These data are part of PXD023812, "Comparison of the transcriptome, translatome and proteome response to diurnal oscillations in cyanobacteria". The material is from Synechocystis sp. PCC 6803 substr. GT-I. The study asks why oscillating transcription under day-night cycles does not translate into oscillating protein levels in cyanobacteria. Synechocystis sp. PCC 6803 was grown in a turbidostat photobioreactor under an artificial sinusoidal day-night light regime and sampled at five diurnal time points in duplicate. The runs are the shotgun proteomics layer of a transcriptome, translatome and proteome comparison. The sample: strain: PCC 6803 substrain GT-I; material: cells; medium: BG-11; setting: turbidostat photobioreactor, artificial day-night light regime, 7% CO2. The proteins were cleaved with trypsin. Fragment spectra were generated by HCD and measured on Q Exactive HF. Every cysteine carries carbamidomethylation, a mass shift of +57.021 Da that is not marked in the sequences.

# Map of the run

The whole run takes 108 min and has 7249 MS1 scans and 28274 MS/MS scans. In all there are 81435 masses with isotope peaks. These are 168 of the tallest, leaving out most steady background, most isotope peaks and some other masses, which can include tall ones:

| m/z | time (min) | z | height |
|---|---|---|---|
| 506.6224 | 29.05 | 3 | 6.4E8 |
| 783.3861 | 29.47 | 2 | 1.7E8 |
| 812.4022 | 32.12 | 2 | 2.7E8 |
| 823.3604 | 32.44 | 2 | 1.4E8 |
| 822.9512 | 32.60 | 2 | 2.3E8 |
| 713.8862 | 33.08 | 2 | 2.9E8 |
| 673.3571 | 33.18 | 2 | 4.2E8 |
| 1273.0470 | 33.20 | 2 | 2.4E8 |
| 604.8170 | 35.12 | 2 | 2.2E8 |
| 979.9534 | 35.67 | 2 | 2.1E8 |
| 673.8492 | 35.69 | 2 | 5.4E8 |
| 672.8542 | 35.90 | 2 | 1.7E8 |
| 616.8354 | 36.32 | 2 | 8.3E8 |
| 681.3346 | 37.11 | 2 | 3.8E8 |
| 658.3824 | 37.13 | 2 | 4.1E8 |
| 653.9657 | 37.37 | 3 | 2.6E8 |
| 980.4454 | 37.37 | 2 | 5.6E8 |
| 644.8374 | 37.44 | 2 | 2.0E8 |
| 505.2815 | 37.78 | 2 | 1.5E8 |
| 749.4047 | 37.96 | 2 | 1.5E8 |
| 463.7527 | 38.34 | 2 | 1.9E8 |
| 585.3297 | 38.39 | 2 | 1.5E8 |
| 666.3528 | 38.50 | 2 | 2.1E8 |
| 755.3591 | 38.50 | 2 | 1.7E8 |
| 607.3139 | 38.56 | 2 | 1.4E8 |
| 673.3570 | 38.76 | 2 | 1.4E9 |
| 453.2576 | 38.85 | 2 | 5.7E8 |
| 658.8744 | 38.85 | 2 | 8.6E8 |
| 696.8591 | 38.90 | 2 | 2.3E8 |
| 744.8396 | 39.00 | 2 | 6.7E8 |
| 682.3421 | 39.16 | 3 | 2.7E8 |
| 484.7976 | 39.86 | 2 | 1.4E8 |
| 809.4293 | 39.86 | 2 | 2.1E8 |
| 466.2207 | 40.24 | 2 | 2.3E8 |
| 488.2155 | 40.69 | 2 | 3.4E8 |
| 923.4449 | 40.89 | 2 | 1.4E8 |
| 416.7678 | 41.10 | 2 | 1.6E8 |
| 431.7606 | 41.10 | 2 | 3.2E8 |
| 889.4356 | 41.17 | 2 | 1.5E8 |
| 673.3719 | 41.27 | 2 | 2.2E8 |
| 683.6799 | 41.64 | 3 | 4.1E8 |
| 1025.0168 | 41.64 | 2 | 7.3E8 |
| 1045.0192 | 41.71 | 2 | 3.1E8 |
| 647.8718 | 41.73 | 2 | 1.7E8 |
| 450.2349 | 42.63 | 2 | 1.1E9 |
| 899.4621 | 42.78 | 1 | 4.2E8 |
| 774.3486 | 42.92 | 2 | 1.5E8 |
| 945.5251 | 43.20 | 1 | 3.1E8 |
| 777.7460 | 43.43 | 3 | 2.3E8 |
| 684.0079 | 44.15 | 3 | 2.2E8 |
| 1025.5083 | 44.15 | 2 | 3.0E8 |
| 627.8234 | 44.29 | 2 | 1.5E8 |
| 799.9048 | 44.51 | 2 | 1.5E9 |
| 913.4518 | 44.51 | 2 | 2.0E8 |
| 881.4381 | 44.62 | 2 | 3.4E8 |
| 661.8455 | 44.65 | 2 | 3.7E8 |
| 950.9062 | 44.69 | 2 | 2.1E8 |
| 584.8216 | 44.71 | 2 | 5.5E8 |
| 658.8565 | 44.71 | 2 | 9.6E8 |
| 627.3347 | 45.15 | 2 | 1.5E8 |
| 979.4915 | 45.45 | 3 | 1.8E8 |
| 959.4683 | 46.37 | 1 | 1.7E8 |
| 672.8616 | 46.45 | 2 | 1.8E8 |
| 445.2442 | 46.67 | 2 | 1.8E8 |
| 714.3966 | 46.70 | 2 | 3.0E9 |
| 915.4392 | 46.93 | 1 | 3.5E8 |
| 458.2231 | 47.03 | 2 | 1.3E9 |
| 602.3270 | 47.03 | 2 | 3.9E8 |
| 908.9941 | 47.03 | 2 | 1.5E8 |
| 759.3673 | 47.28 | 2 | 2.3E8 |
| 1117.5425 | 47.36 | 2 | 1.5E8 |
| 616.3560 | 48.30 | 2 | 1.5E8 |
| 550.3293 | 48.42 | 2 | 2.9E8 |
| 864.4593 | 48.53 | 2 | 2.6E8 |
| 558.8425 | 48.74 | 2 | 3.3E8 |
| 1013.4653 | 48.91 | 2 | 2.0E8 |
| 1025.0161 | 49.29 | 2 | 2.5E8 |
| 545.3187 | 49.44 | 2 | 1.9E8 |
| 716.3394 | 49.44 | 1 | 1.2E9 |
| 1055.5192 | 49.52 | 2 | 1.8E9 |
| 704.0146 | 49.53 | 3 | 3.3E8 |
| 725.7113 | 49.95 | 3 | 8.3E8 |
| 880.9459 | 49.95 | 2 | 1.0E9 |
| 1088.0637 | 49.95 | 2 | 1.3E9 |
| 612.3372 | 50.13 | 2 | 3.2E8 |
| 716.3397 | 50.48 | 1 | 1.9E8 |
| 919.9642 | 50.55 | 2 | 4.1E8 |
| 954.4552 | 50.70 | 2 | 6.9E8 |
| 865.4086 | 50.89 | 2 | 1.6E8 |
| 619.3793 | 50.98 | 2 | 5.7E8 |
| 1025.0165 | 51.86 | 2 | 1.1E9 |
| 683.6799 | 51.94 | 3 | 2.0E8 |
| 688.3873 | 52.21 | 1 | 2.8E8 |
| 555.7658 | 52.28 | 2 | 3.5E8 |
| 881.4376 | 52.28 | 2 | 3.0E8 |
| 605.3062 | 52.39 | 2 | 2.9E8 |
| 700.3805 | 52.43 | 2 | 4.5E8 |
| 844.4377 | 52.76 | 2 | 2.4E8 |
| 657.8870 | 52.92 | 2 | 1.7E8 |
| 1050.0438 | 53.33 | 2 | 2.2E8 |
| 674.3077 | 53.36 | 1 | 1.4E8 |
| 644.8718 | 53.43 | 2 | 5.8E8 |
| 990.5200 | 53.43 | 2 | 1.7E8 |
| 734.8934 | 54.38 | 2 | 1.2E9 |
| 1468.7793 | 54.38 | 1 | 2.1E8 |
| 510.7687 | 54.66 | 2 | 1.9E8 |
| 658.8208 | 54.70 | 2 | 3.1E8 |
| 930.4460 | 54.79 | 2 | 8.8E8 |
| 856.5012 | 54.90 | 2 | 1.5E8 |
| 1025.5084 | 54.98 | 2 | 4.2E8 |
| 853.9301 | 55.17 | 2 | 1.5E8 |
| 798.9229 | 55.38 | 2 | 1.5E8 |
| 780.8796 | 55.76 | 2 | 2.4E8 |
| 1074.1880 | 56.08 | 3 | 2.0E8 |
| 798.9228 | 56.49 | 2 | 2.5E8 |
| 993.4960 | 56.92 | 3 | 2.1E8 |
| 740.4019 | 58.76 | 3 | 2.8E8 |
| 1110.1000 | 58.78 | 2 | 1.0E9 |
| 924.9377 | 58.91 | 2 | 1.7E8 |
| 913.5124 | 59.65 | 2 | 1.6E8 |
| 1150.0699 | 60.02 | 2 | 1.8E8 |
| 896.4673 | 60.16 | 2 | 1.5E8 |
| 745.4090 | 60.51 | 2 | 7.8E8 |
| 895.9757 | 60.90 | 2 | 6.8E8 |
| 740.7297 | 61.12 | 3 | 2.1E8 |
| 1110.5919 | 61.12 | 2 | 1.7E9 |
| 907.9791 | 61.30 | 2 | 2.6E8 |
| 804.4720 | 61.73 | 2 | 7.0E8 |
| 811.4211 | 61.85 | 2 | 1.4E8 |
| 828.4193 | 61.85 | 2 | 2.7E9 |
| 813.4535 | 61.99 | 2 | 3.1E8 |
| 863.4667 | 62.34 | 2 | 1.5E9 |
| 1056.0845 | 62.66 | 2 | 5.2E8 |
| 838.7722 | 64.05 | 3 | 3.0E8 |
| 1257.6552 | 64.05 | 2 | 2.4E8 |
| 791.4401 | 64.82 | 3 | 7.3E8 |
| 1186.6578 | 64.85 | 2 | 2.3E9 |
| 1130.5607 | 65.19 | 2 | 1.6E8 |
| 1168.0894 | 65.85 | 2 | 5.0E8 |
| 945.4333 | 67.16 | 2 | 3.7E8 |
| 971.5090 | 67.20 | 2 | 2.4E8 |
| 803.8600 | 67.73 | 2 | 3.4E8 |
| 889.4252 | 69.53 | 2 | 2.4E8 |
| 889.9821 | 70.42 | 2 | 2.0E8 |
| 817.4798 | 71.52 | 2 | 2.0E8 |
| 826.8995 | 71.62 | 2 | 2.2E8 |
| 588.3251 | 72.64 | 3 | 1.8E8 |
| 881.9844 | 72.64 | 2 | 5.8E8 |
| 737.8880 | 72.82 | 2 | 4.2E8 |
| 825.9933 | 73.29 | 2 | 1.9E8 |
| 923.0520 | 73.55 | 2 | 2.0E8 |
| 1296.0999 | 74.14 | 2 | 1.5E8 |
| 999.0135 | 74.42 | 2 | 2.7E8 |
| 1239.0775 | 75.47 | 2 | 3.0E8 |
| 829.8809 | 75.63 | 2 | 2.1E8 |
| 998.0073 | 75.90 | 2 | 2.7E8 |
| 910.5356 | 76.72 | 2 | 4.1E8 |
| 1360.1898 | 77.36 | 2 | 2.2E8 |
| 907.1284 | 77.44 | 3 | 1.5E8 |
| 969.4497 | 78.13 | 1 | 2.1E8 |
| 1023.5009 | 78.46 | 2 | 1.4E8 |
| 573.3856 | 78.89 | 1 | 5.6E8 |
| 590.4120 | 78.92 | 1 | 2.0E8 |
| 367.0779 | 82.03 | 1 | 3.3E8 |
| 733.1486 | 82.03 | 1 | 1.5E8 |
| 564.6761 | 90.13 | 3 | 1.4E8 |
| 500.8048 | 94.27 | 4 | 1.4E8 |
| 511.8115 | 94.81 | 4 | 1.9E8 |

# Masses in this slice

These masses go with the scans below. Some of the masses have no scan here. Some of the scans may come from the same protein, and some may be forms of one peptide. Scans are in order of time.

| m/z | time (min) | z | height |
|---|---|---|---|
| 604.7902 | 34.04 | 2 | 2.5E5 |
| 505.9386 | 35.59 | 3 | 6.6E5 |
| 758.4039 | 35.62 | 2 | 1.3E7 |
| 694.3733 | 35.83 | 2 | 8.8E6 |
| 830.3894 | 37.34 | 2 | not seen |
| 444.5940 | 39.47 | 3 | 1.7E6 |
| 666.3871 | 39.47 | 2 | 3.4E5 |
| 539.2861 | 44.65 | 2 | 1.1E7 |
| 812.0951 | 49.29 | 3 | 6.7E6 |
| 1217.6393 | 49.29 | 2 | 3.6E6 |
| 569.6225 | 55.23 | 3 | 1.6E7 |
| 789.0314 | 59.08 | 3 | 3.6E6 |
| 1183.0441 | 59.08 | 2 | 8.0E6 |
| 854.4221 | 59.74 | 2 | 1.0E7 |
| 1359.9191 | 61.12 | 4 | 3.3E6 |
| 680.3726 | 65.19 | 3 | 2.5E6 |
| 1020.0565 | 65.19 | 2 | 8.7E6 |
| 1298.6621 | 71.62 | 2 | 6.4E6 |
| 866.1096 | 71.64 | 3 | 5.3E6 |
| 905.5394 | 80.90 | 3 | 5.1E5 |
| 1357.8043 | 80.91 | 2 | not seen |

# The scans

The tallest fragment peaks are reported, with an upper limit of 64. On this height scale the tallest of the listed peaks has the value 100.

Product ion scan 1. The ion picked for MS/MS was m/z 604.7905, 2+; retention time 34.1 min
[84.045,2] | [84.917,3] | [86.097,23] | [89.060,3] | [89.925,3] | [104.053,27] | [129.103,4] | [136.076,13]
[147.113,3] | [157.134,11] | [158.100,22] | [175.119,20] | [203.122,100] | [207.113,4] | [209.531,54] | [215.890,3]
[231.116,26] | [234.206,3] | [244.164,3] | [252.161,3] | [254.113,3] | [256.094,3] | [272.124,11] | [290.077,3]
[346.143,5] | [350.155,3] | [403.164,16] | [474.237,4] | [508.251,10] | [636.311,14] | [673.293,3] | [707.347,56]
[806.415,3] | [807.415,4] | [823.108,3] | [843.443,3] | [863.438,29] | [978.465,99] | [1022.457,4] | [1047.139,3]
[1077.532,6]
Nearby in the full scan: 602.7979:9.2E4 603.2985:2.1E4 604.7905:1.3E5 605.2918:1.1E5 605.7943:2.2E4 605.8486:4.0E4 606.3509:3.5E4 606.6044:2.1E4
Peak assignments:
175.119  y(1)
508.251  y(4)
636.311  y(5)
707.347  y(6)
806.415  y(7)
863.438  y(8)
978.465  y(9)
1077.532  y(10)
231.116  b(2)
346.143  b(3)
403.164  b(4)
203.122  a(2)
272.124  int(VDG)
84.045  imm(E-18)
104.053  imm(M)
Best hit: MVDGVAQGFER
Estimated confidence: confident
From: Large ribosomal subunit protein uL6 (rplF, P73306)

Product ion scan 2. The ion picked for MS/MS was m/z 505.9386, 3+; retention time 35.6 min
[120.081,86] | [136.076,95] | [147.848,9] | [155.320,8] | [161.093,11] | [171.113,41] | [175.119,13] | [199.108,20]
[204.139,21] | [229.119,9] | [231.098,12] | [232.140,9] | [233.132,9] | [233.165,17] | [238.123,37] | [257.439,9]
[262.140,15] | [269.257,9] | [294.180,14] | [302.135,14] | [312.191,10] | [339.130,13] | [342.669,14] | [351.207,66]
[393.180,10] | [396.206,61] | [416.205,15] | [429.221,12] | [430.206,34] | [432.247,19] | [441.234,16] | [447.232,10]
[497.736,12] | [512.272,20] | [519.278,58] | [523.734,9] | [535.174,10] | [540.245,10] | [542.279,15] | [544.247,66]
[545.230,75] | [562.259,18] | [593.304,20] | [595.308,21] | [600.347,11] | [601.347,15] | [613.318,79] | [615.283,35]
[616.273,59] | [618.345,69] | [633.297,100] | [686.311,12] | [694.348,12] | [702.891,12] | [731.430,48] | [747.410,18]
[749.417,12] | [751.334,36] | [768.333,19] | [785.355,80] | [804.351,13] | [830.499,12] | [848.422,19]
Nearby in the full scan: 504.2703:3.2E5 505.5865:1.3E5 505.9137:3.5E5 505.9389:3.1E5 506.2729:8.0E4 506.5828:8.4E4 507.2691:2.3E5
Peak assignments:
262.140  y(2)
432.247  y(4)
519.278  y(5)
618.345  y(6)
731.430  y(7)
830.499  y(8)
229.119  b(2)
686.311  b(6)
540.245  b(5)-18
Best hit: VENNTQVIVSGIDK
Estimated confidence: probable
From: Large ribosomal subunit protein uL6 (rplF, P73306)

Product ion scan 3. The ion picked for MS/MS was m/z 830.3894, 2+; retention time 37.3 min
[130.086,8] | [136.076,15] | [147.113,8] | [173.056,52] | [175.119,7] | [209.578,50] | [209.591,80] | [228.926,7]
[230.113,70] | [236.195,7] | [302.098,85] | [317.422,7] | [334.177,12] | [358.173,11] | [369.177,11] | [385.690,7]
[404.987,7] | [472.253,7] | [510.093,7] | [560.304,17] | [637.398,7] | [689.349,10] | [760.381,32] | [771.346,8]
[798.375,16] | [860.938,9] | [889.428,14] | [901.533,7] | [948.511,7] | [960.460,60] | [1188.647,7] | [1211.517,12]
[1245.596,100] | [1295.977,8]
Peak assignments:
147.113  y(1)
560.304  y(5)
689.349  y(6)
760.381  y(7)
889.428  y(8)
960.460  y(9)
1245.596  y(12)
173.056  b(2)
302.098  b(3)
771.346  b(8)
130.086  y(1)-17
Best hit: GDEIN[+0.9840]GLAEAEAQDVK
Estimated confidence: probable
From: Phosphoribosylamine--glycine ligase (purD, P74232)

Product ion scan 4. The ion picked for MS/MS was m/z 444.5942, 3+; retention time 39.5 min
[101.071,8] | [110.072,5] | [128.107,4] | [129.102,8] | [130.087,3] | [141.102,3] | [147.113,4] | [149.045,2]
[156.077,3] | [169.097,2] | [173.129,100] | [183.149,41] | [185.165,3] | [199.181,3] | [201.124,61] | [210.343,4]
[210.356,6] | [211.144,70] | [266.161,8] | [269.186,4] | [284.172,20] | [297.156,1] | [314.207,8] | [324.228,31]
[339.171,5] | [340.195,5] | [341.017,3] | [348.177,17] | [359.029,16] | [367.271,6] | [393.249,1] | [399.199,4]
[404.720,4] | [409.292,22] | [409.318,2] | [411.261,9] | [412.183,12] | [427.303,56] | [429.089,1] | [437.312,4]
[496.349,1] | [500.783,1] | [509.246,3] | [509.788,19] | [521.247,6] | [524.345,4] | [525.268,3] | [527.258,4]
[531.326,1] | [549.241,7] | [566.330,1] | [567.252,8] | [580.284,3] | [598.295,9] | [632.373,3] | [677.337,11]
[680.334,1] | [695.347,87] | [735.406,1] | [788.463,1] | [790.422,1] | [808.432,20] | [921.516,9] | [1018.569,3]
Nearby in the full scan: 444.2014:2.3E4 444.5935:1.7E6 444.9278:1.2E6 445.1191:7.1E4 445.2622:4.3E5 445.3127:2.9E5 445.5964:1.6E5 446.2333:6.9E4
Peak assignments:
147.113  y(1)
284.172  y(2)
399.199  y(3)
527.258  y(4)
598.295  y(5)
695.347  y(6)
348.177  y(6)(2+)
808.432  y(7)
404.720  y(7)(2+)
921.516  y(8)
1018.569  y(9)
509.788  y(9)(2+)
340.195  y(9)(3+)
566.330  y(10)(2+)
201.124  b(2)
314.207  b(3)
411.261  b(4)
524.345  b(5)
129.102  y(1)-18
130.087  y(1)-17
266.161  y(2)-18
509.246  y(4)-18
580.284  y(5)-18
677.337  y(6)-18
339.171  y(6)-18(2+)
790.422  y(7)-18
500.783  y(9)-18(2+)
393.249  b(4)-18
173.129  a(2)
496.349  a(5)
141.102  int(PA-28)
169.097  int(PA)
183.149  int(IP-28)
211.144  int(IP)
297.156  int(PAQ)
324.228  int(IPL)
412.183  int(PAQD)
437.312  int(IPLL)
549.241  int(PAQDH)
101.071  imm(Q)
110.072  imm(H)
Best hit: TVIPLLPAQDHK
Estimated confidence: confident
From: Phosphoribosylamine--glycine ligase (purD, P74232)

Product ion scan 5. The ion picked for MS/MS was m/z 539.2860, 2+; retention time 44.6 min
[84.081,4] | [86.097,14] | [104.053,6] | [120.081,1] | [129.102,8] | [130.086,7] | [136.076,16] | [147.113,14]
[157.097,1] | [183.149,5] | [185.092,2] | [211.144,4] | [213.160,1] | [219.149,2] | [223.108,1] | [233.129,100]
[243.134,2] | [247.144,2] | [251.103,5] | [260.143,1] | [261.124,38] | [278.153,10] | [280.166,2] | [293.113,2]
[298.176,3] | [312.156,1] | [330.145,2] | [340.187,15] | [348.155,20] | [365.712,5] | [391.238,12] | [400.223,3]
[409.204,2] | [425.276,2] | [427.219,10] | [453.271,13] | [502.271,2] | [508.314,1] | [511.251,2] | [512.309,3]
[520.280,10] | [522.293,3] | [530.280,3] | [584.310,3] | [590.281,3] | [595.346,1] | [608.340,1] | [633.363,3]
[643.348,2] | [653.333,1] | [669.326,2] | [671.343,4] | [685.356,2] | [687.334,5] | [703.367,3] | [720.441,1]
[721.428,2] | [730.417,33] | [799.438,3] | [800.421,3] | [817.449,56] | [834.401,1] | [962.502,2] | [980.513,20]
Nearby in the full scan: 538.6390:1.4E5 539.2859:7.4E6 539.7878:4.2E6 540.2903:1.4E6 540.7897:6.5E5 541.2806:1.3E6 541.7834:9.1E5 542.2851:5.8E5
Peak assignments:
147.113  y(1)
278.153  y(2)
391.238  y(3)
520.280  y(4)
633.363  y(5)
730.417  y(6)
365.712  y(6)(2+)
817.449  y(7)
980.513  y(8)
261.124  b(2)
348.155  b(3)
687.334  b(6)
800.421  b(7)
129.102  y(1)-18
130.086  y(1)-17
260.143  y(2)-18
502.271  y(4)-18
799.438  y(7)-18
400.223  y(7)-18(2+)
962.502  y(8)-18
330.145  b(3)-18
669.326  b(6)-18
233.129  a(2)
530.280  p-18(2+)
157.097  int(SP-28)
183.149  int(PI-28)
185.092  int(SP)
211.144  int(PI)
223.108  int(YS-28)
243.134  int(IE)
251.103  int(YS)
280.166  int(SPI-18)
298.176  int(SPI)
340.187  int(PIE)
427.219  int(SPIE)
453.271  int(PIEL)
584.310  int(PIELM)
84.081  imm(K-17)
86.097  imm(L/I)
104.053  imm(M)
136.076  imm(Y)
Best hit: PYSPIELMK
Estimated confidence: confident
From: CheY subfamily (sll1292, P73175)

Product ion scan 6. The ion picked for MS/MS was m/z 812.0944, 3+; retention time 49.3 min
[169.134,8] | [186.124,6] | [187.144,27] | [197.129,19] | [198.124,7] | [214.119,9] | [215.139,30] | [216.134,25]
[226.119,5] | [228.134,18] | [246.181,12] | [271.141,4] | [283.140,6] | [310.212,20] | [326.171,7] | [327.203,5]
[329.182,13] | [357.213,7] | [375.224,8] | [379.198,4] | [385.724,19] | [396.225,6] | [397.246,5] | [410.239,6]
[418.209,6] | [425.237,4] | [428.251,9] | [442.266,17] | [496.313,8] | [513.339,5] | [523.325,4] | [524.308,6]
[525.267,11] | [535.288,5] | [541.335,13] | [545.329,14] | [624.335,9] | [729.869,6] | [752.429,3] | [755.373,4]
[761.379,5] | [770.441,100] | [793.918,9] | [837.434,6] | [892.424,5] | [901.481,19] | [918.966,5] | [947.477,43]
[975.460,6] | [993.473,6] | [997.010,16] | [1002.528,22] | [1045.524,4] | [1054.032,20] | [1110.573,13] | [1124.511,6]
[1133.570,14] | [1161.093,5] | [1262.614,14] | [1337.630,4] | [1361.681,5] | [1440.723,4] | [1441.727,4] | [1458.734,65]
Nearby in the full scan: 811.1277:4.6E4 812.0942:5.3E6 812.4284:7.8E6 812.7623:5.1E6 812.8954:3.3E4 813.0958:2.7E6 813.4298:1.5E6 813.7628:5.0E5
Peak assignments:
246.181  y(2)
375.224  y(3)
545.329  y(5)
770.441  y(7)
385.724  y(7)(2+)
901.481  y(8)
1002.528  y(9)
1133.570  y(10)
1262.614  y(11)
1361.681  y(12)
1458.734  y(13)
729.869  y(13)(2+)
793.918  y(14)(2+)
837.434  y(15)(2+)
918.966  y(16)(2+)
947.477  y(17)(2+)
997.010  y(18)(2+)
1054.032  y(19)(2+)
1110.573  y(20)(2+)
1161.093  y(21)(2+)
215.139  b(2)
442.266  b(4)
541.335  b(5)
357.213  y(3)-18
752.429  y(7)-18
1440.723  y(13)-18
1045.524  y(19)-17(2+)
197.129  b(2)-18
310.212  b(3)-18
425.237  b(4)-17
523.325  b(5)-18
524.308  b(5)-17
187.144  a(2)
513.339  a(5)
186.124  int(NV-28)
198.124  int(PQ-28)
214.119  int(NV)
216.134  int(SK)
226.119  int(PQ)
228.134  int(LN)
271.141  int(NVG)
283.140  int(PQG)
326.171  int(PVE)
327.203  int(LNV)
329.182  int(TLN)
379.198  int(YSK)
396.225  int(PQGI)
428.251  int(TLNV)
525.267  int(PQGIE)
624.335  int(PQGIEV)
1441.727  y(13)-18 13C
Best hit: LTLNVGYSKPVEMTMPQGIEVK
Estimated confidence: confident
From: Large ribosomal subunit protein uL6 (rplF, P73306)

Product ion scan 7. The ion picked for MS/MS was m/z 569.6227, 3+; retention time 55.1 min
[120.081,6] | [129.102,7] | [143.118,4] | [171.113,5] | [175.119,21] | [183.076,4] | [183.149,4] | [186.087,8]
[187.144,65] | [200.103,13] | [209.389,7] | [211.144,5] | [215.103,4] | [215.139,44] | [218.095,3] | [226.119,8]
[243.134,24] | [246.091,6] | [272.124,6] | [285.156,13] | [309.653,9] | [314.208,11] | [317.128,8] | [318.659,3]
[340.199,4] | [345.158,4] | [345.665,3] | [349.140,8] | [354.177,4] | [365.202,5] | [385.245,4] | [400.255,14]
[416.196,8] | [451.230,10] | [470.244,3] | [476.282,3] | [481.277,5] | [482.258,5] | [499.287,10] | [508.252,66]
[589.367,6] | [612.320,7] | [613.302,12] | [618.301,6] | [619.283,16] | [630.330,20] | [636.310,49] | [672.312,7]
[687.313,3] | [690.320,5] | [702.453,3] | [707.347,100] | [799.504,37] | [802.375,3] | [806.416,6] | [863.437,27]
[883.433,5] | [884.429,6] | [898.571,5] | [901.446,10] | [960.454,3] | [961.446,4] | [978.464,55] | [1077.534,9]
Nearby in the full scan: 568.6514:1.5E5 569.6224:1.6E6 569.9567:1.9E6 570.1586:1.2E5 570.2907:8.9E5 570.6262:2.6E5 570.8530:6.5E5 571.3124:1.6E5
Against scan 1, the neutral mass is about 498.28 Da heavier. Recurring here: scan 1's y(1), y(4), y(5), y(6), y(7), y(8), y(9) and y(10). Moved by the same mass: that scan's b(4) to 901.446 (b(9) here).
Peak assignments:
175.119  y(1)
451.230  y(3)
226.119  y(3)(2+)
508.252  y(4)
636.310  y(5)
318.659  y(5)(2+)
707.347  y(6)
354.177  y(6)(2+)
806.416  y(7)
863.437  y(8)
978.464  y(9)
1077.534  y(10)
215.139  b(2)
314.208  b(3)
385.245  b(4)
499.287  b(5)
630.330  b(6)
901.446  b(9)
618.301  y(5)-18
619.283  y(5)-17
309.653  y(5)-18(2+)
690.320  y(6)-17
345.665  y(6)-17(2+)
960.454  y(9)-18
961.446  y(9)-17
481.277  b(5)-18
482.258  b(5)-17
612.320  b(6)-18
613.302  b(6)-17
883.433  b(9)-18
187.144  a(2)
143.118  int(VA-28)
171.113  int(VA)
186.087  int(AN)
200.103  int(AQ)
215.103  int(VD)
218.095  int(NM-28)
246.091  int(NM)
272.124  int(VDG)
285.156  int(VAN)
317.128  int(ANM)
345.158  int(NMV)
416.196  int(VANM)
120.081  imm(F)
884.429  b(9)-18 13C
Best hit: TLVANMVDGVAQGFER
Estimated confidence: confident
From: Large ribosomal subunit protein uL6 (rplF, P73306)

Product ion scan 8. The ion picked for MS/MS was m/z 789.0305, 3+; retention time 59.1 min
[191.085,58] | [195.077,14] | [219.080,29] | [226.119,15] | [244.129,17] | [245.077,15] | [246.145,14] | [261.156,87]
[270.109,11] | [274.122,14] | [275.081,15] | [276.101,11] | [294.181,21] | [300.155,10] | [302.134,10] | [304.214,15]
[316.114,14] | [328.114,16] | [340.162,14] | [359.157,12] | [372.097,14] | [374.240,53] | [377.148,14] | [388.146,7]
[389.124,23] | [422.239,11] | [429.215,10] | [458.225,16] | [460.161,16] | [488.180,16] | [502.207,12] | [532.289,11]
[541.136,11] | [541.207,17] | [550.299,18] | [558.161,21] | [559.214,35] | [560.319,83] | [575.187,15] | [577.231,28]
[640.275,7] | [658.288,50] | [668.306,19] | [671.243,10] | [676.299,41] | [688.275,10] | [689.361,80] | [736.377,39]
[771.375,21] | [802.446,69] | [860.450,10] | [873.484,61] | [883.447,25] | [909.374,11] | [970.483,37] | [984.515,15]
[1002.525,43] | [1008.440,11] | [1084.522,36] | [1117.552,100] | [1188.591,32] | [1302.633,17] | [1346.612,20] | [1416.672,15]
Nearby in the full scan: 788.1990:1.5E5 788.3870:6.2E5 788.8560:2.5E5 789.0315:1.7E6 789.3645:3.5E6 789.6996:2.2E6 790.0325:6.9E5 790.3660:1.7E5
Peak assignments:
261.156  y(2)
374.240  y(3)
560.319  y(4)
689.361  y(5)
802.446  y(6)
873.484  y(7)
1002.525  y(8)
1117.552  y(9)
1188.591  y(10)
1302.633  y(11)
1416.672  y(12)
219.080  b(2)
276.101  b(3)
377.148  b(4)
577.231  b(6)
676.299  b(7)
244.129  y(2)-17
984.515  y(8)-18
488.180  b(5)-18
559.214  b(6)-18
658.288  b(7)-18
771.375  b(8)-18
191.085  a(2)
245.077  int(DE)
274.122  int(IC)
275.081  int(CN)
300.155  int(EAV)
302.134  int(TEA)
316.114  int(ADE)
359.157  int(GTEA)
389.124  int(CNN)
429.215  int(LEW)
460.161  int(CNNA)
502.207  int(ICNN)
Best hit: SMGTEAVICNNADEALEWLNK
Estimated confidence: confident
From: CheY subfamily (sll1292, P73175)

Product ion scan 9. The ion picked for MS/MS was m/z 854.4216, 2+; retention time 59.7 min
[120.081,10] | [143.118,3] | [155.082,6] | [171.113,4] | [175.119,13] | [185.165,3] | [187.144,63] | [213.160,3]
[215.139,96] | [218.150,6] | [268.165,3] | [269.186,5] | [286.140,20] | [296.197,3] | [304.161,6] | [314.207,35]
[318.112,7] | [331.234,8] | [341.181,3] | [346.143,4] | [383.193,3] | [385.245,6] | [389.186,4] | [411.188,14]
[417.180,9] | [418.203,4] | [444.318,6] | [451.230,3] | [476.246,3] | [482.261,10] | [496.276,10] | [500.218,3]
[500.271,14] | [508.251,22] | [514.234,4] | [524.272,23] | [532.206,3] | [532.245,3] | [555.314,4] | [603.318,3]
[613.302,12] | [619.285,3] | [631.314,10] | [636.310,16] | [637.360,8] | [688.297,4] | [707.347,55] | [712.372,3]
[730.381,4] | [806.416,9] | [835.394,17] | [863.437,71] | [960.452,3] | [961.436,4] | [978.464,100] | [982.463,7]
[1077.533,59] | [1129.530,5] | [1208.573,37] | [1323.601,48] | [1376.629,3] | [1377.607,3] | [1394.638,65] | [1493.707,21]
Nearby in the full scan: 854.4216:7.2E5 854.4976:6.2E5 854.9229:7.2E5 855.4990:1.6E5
Against scan 7, this peptide measures about 0.98 Da heavier. The peaks in common include that scan's y(3), y(4), y(5), y(6), y(7), y(8), y(9) and y(10). Shifted by that mass: scan 7's b(5) to 500.271, b(6) to 631.314.
Peak assignments:
175.119  y(1)
304.161  y(2)
451.230  y(3)
508.251  y(4)
636.310  y(5)
707.347  y(6)
806.416  y(7)
863.437  y(8)
978.464  y(9)
1077.533  y(10)
1208.573  y(11)
1323.601  y(12)
1394.638  y(13)
1493.707  y(14)
215.139  b(2)
314.207  b(3)
385.245  b(4)
500.271  b(5)
631.314  b(6)
730.381  b(7)
619.285  y(5)-17
960.452  y(9)-18
961.436  y(9)-17
1376.629  y(13)-18
1377.607  y(13)-17
296.197  b(3)-18
482.261  b(5)-18
613.302  b(6)-18
712.372  b(7)-18
187.144  a(2)
603.318  a(6)
143.118  int(VA-28)
171.113  int(VA)
185.165  int(LV-28)
213.160  int(LV)
286.140  int(VAN[+0.9840])
318.112  int(AN[+0.9840]M)
346.143  int(N[+0.9840]MV)
417.180  int(VAN[+0.9840]M)
120.081  imm(F)
Best hit: TLVAN[+0.9840]MVDGVAQGFER
Estimated confidence: confident
From: Large ribosomal subunit protein uL6 (rplF, P73306)

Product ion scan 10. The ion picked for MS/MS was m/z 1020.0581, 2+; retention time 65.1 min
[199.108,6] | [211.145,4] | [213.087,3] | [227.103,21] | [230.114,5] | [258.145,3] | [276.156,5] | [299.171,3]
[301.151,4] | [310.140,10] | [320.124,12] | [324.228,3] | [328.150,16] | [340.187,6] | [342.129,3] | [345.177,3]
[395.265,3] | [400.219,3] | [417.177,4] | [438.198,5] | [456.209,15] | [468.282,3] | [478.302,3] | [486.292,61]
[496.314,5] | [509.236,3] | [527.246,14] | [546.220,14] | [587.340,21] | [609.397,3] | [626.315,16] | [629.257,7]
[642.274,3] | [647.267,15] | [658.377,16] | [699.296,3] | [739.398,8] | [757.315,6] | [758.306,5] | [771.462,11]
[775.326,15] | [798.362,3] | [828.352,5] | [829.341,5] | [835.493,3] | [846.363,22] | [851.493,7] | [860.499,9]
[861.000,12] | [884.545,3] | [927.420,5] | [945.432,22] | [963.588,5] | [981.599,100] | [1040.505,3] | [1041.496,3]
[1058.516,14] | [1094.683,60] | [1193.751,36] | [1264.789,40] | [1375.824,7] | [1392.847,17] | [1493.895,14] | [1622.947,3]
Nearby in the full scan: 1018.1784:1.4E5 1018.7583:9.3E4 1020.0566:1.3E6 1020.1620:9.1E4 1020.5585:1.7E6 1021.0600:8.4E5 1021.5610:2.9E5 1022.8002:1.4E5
Peak assignments:
276.156  y(2)
486.292  y(4)
587.340  y(5)
658.377  y(6)
771.462  y(7)
884.545  y(8)
981.599  y(9)
1094.683  y(10)
1193.751  y(11)
1264.789  y(12)
1392.847  y(13)
1493.895  y(14)
1622.947  y(15)
860.499  y(16)(2+)
320.124  b(3)
417.177  b(4)
546.220  b(5)
647.267  b(6)
775.326  b(7)
846.363  b(8)
945.432  b(9)
1058.516  b(10)
258.145  y(2)-18
468.282  y(4)-18
963.588  y(9)-18
1375.824  y(13)-17
851.493  y(16)-18(2+)
629.257  b(6)-18
757.315  b(7)-18
758.306  b(7)-17
828.352  b(8)-18
829.341  b(8)-17
927.420  b(9)-18
1040.505  b(10)-18
1041.496  b(10)-17
199.108  int(TP)
211.145  int(LP)
213.087  int(DP)
227.103  int(PE)
230.114  int(TQ)
299.171  int(QAV)
301.151  int(TQA)
310.140  int(PET-18)
324.228  int(LPL)
328.150  int(PET)
340.187  int(PLE)
342.129  int(DPE)
395.265  int(PLLA)
400.219  int(TQAV)
456.209  int(PETQ)
496.314  int(PLLAT)
527.246  int(PETQA)
626.315  int(PETQAV)
861.000  y(16)(2+) 13C
Best hit: FGDPETQAVLPLLATPLEK
Estimated confidence: confident
From: Phosphoribosylamine--glycine ligase (purD, P74232)

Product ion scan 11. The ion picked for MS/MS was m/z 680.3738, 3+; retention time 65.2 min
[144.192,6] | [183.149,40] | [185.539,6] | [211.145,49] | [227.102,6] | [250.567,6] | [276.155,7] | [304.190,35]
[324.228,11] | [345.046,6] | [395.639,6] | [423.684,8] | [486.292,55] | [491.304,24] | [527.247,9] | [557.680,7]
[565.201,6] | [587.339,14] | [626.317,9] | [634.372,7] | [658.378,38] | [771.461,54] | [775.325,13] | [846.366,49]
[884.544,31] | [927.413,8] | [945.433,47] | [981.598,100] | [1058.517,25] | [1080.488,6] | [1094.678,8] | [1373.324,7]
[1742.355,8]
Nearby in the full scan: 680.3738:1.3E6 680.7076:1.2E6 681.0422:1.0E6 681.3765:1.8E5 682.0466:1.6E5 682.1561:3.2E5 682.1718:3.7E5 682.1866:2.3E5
Same neutral mass as scan 10, in a different charge state and at about the same time. Recurring here: scan 10's y(2), y(4), y(5), y(6), y(7), y(8), y(9) and y(10).
Peak assignments:
276.155  y(2)
486.292  y(4)
587.339  y(5)
658.378  y(6)
771.461  y(7)
884.544  y(8)
981.598  y(9)
491.304  y(9)(2+)
1094.678  y(10)
775.325  b(7)
846.366  b(8)
945.433  b(9)
1058.517  b(10)
927.413  b(9)-18
183.149  int(LP-28)
211.145  int(LP)
227.102  int(PE)
324.228  int(LPL)
527.247  int(PETQA)
626.317  int(PETQAV)
Best hit: FGDPETQAVLPLLATPLEK
Estimated confidence: confident
From: Phosphoribosylamine--glycine ligase (purD, P74232)

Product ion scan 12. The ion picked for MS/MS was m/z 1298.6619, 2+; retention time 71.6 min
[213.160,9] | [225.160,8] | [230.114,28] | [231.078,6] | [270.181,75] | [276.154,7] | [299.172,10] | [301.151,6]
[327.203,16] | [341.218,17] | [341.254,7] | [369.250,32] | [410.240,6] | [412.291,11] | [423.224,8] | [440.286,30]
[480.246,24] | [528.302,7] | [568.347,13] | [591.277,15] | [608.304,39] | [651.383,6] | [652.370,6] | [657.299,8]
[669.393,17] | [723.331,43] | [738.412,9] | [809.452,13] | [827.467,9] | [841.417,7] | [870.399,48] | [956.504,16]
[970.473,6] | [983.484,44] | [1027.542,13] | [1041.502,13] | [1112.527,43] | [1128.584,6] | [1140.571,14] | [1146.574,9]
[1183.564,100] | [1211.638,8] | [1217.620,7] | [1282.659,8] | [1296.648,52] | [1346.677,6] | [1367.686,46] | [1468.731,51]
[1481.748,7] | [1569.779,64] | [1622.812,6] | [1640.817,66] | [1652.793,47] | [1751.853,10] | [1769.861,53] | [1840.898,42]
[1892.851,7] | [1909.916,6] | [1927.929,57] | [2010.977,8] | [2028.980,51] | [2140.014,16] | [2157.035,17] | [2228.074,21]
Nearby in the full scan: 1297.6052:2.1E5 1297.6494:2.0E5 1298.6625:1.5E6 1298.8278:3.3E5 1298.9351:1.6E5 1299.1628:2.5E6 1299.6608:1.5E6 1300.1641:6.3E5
Peak assignments:
276.154  y(2)
423.224  y(3)
480.246  y(4)
608.304  y(5)
723.331  y(6)
870.399  y(7)
983.484  y(8)
1112.527  y(9)
1183.564  y(10)
1296.648  y(11)
1367.686  y(12)
1468.731  y(13)
1569.779  y(14)
1640.817  y(15)
1769.861  y(16)
1840.898  y(17)
1927.929  y(18)
2028.980  y(19)
2157.035  y(20)
2228.074  y(21)
270.181  b(3)
369.250  b(4)
440.286  b(5)
568.347  b(6)
669.393  b(7)
827.467  b(9)
956.504  b(10)
1027.542  b(11)
1128.584  b(12)
591.277  y(5)-17
1622.812  y(15)-18
1751.853  y(16)-18
1909.916  y(18)-18
2010.977  y(19)-18
2140.014  y(20)-17
651.383  b(7)-18
652.370  b(7)-17
738.412  b(8)-18
809.452  b(9)-18
1282.659  b(14)-18
341.254  a(4)
412.291  a(5)
213.160  int(VI)
230.114  int(QT)
299.172  int(VAQ)
301.151  int(AQT)
Best hit: GVIVAQTSAEATTAIAELFDQGFEK
Estimated confidence: confident
From: Phosphoribosylamine--glycine ligase (purD, P74232)

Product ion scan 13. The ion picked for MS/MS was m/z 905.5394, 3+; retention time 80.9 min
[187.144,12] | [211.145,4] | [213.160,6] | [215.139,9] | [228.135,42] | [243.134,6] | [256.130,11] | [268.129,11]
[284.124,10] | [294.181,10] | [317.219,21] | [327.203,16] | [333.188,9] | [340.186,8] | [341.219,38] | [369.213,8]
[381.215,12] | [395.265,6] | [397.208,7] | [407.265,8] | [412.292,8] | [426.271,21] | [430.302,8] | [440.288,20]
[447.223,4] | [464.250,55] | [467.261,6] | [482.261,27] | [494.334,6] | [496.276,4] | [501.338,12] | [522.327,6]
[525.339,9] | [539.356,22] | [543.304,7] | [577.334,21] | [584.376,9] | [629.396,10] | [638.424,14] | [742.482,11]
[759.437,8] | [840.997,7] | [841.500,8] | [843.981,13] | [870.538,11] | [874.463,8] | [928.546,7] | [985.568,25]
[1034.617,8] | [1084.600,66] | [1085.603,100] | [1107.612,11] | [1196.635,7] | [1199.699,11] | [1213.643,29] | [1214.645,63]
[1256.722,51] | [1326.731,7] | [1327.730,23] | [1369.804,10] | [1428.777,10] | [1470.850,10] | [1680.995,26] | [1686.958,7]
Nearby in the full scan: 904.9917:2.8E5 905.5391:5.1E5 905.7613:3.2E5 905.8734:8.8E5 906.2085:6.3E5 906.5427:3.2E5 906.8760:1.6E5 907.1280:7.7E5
Peak assignments:
317.219  y(3)
430.302  y(4)
501.338  y(5)
629.396  y(6)
742.482  y(7)
870.538  y(8)
985.568  y(9)
1199.699  y(11)
1256.722  y(12)
1369.804  y(13)
1470.850  y(14)
1680.995  y(16)
840.997  y(16)(2+)
228.135  b(2)
341.219  b(3)
440.288  b(4)
539.356  b(5)
638.424  b(6)
1034.617  b(10)
412.292  y(4)-18
522.327  b(5)-17
284.124  int(GPE)
327.203  int(NLV)
340.186  int(PEL)
397.208  int(GPEL)
426.271  int(NLVV)
841.500  y(16)(2+) 13C
Best hit: INLVVVGPELPLTLGLTDQLQALGIK
Estimated confidence: confident
From: Phosphoribosylamine--glycine ligase (purD, P74232)

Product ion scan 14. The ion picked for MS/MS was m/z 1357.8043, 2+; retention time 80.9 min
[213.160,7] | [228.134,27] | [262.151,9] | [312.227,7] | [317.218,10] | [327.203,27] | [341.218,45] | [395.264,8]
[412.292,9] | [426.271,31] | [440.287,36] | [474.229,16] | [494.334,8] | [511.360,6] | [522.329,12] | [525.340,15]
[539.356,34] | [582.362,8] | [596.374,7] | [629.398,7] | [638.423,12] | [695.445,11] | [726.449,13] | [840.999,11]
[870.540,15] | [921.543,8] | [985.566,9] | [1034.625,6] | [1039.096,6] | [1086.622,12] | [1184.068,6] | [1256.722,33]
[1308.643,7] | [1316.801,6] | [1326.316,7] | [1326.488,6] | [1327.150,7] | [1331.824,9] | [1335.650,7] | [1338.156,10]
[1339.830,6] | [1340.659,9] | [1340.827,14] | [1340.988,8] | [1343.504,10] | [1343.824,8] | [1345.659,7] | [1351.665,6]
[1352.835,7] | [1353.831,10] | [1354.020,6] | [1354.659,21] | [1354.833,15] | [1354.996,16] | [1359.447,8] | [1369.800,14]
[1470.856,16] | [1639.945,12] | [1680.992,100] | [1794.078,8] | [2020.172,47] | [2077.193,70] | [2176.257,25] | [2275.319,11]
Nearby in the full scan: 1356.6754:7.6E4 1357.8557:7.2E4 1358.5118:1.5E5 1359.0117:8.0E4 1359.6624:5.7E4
Same neutral mass as scan 13, at another charge and at about the same time. Recurring here: that scan's y(6), y(8), y(9), y(12), y(13), y(14), y(16) and y(16)(2+).
Peak assignments:
317.218  y(3)
629.398  y(6)
870.540  y(8)
985.566  y(9)
1086.622  y(10)
1256.722  y(12)
1369.800  y(13)
1470.856  y(14)
1680.992  y(16)
840.999  y(16)(2+)
1794.078  y(17)
2020.172  y(19)
2077.193  y(20)
1039.096  y(20)(2+)
2176.257  y(21)
2275.319  y(22)
228.134  b(2)
341.218  b(3)
440.287  b(4)
539.356  b(5)
638.423  b(6)
695.445  b(7)
921.543  b(9)
1034.625  b(10)
412.292  y(4)-18
522.329  b(5)-17
511.360  a(5)
213.160  int(LV)
312.227  int(LVV)
327.203  int(NLV)
426.271  int(NLVV)
Best hit: INLVVVGPELPLTLGLTDQLQALGIK
Estimated confidence: confident
From: Phosphoribosylamine--glycine ligase (purD, P74232)

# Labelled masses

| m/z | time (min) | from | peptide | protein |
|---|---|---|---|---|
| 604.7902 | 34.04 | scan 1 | MVDGVAQGFER | rplF |
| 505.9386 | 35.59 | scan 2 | VENNTQVIVSGIDK | rplF |
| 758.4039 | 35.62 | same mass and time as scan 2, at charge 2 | VENNTQVIVSGIDK | rplF |
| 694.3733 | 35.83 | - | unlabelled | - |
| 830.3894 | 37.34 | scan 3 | GDEIN[+0.9840]GLAEAEAQDVK | purD |
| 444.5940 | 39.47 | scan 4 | TVIPLLPAQDHK | purD |
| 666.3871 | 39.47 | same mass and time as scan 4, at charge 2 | TVIPLLPAQDHK | purD |
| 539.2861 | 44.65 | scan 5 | PYSPIELMK | CheY subfamily (P73175) |
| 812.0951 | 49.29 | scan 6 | LTLNVGYSKPVEMTMPQGIEVK | rplF |
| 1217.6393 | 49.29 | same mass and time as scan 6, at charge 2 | LTLNVGYSKPVEMTMPQGIEVK | rplF |
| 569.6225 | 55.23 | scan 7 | TLVANMVDGVAQGFER | rplF |
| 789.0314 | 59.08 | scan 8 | SMGTEAVICNNADEALEWLNK | CheY subfamily (P73175) |
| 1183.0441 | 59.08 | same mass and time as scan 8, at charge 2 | SMGTEAVICNNADEALEWLNK | CheY subfamily (P73175) |
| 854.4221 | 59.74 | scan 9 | TLVAN[+0.9840]MVDGVAQGFER | rplF |
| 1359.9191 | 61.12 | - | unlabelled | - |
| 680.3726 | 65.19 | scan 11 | FGDPETQAVLPLLATPLEK | purD |
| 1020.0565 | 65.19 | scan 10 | FGDPETQAVLPLLATPLEK | purD |
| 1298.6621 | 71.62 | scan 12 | GVIVAQTSAEATTAIAELFDQGFEK | purD |
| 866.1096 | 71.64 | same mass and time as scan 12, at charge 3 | GVIVAQTSAEATTAIAELFDQGFEK | purD |
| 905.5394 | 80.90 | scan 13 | INLVVVGPELPLTLGLTDQLQALGIK | purD |
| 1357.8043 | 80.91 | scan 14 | INLVVVGPELPLTLGLTDQLQALGIK | purD |

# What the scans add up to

- Scans 1, 2, 6, 7 and 9: 4 peptides of Large ribosomal subunit protein uL6 (rplF, P73306). These scans cover residues 70-85 and 103-138 of its 179 residues.
- Scans 3, 4, 10, 11, 12, 13 and 14: 5 peptides of Phosphoribosylamine--glycine ligase (purD, P74232). These scans cover residues 65-90, 154-178, 200-211, 286-304 and 344-359 of its 419 residues.
- Scans 5 and 8: 2 peptides of CheY subfamily (sll1292, P73175). These scans cover residues 23-43 and 106-114 of its 121 residues.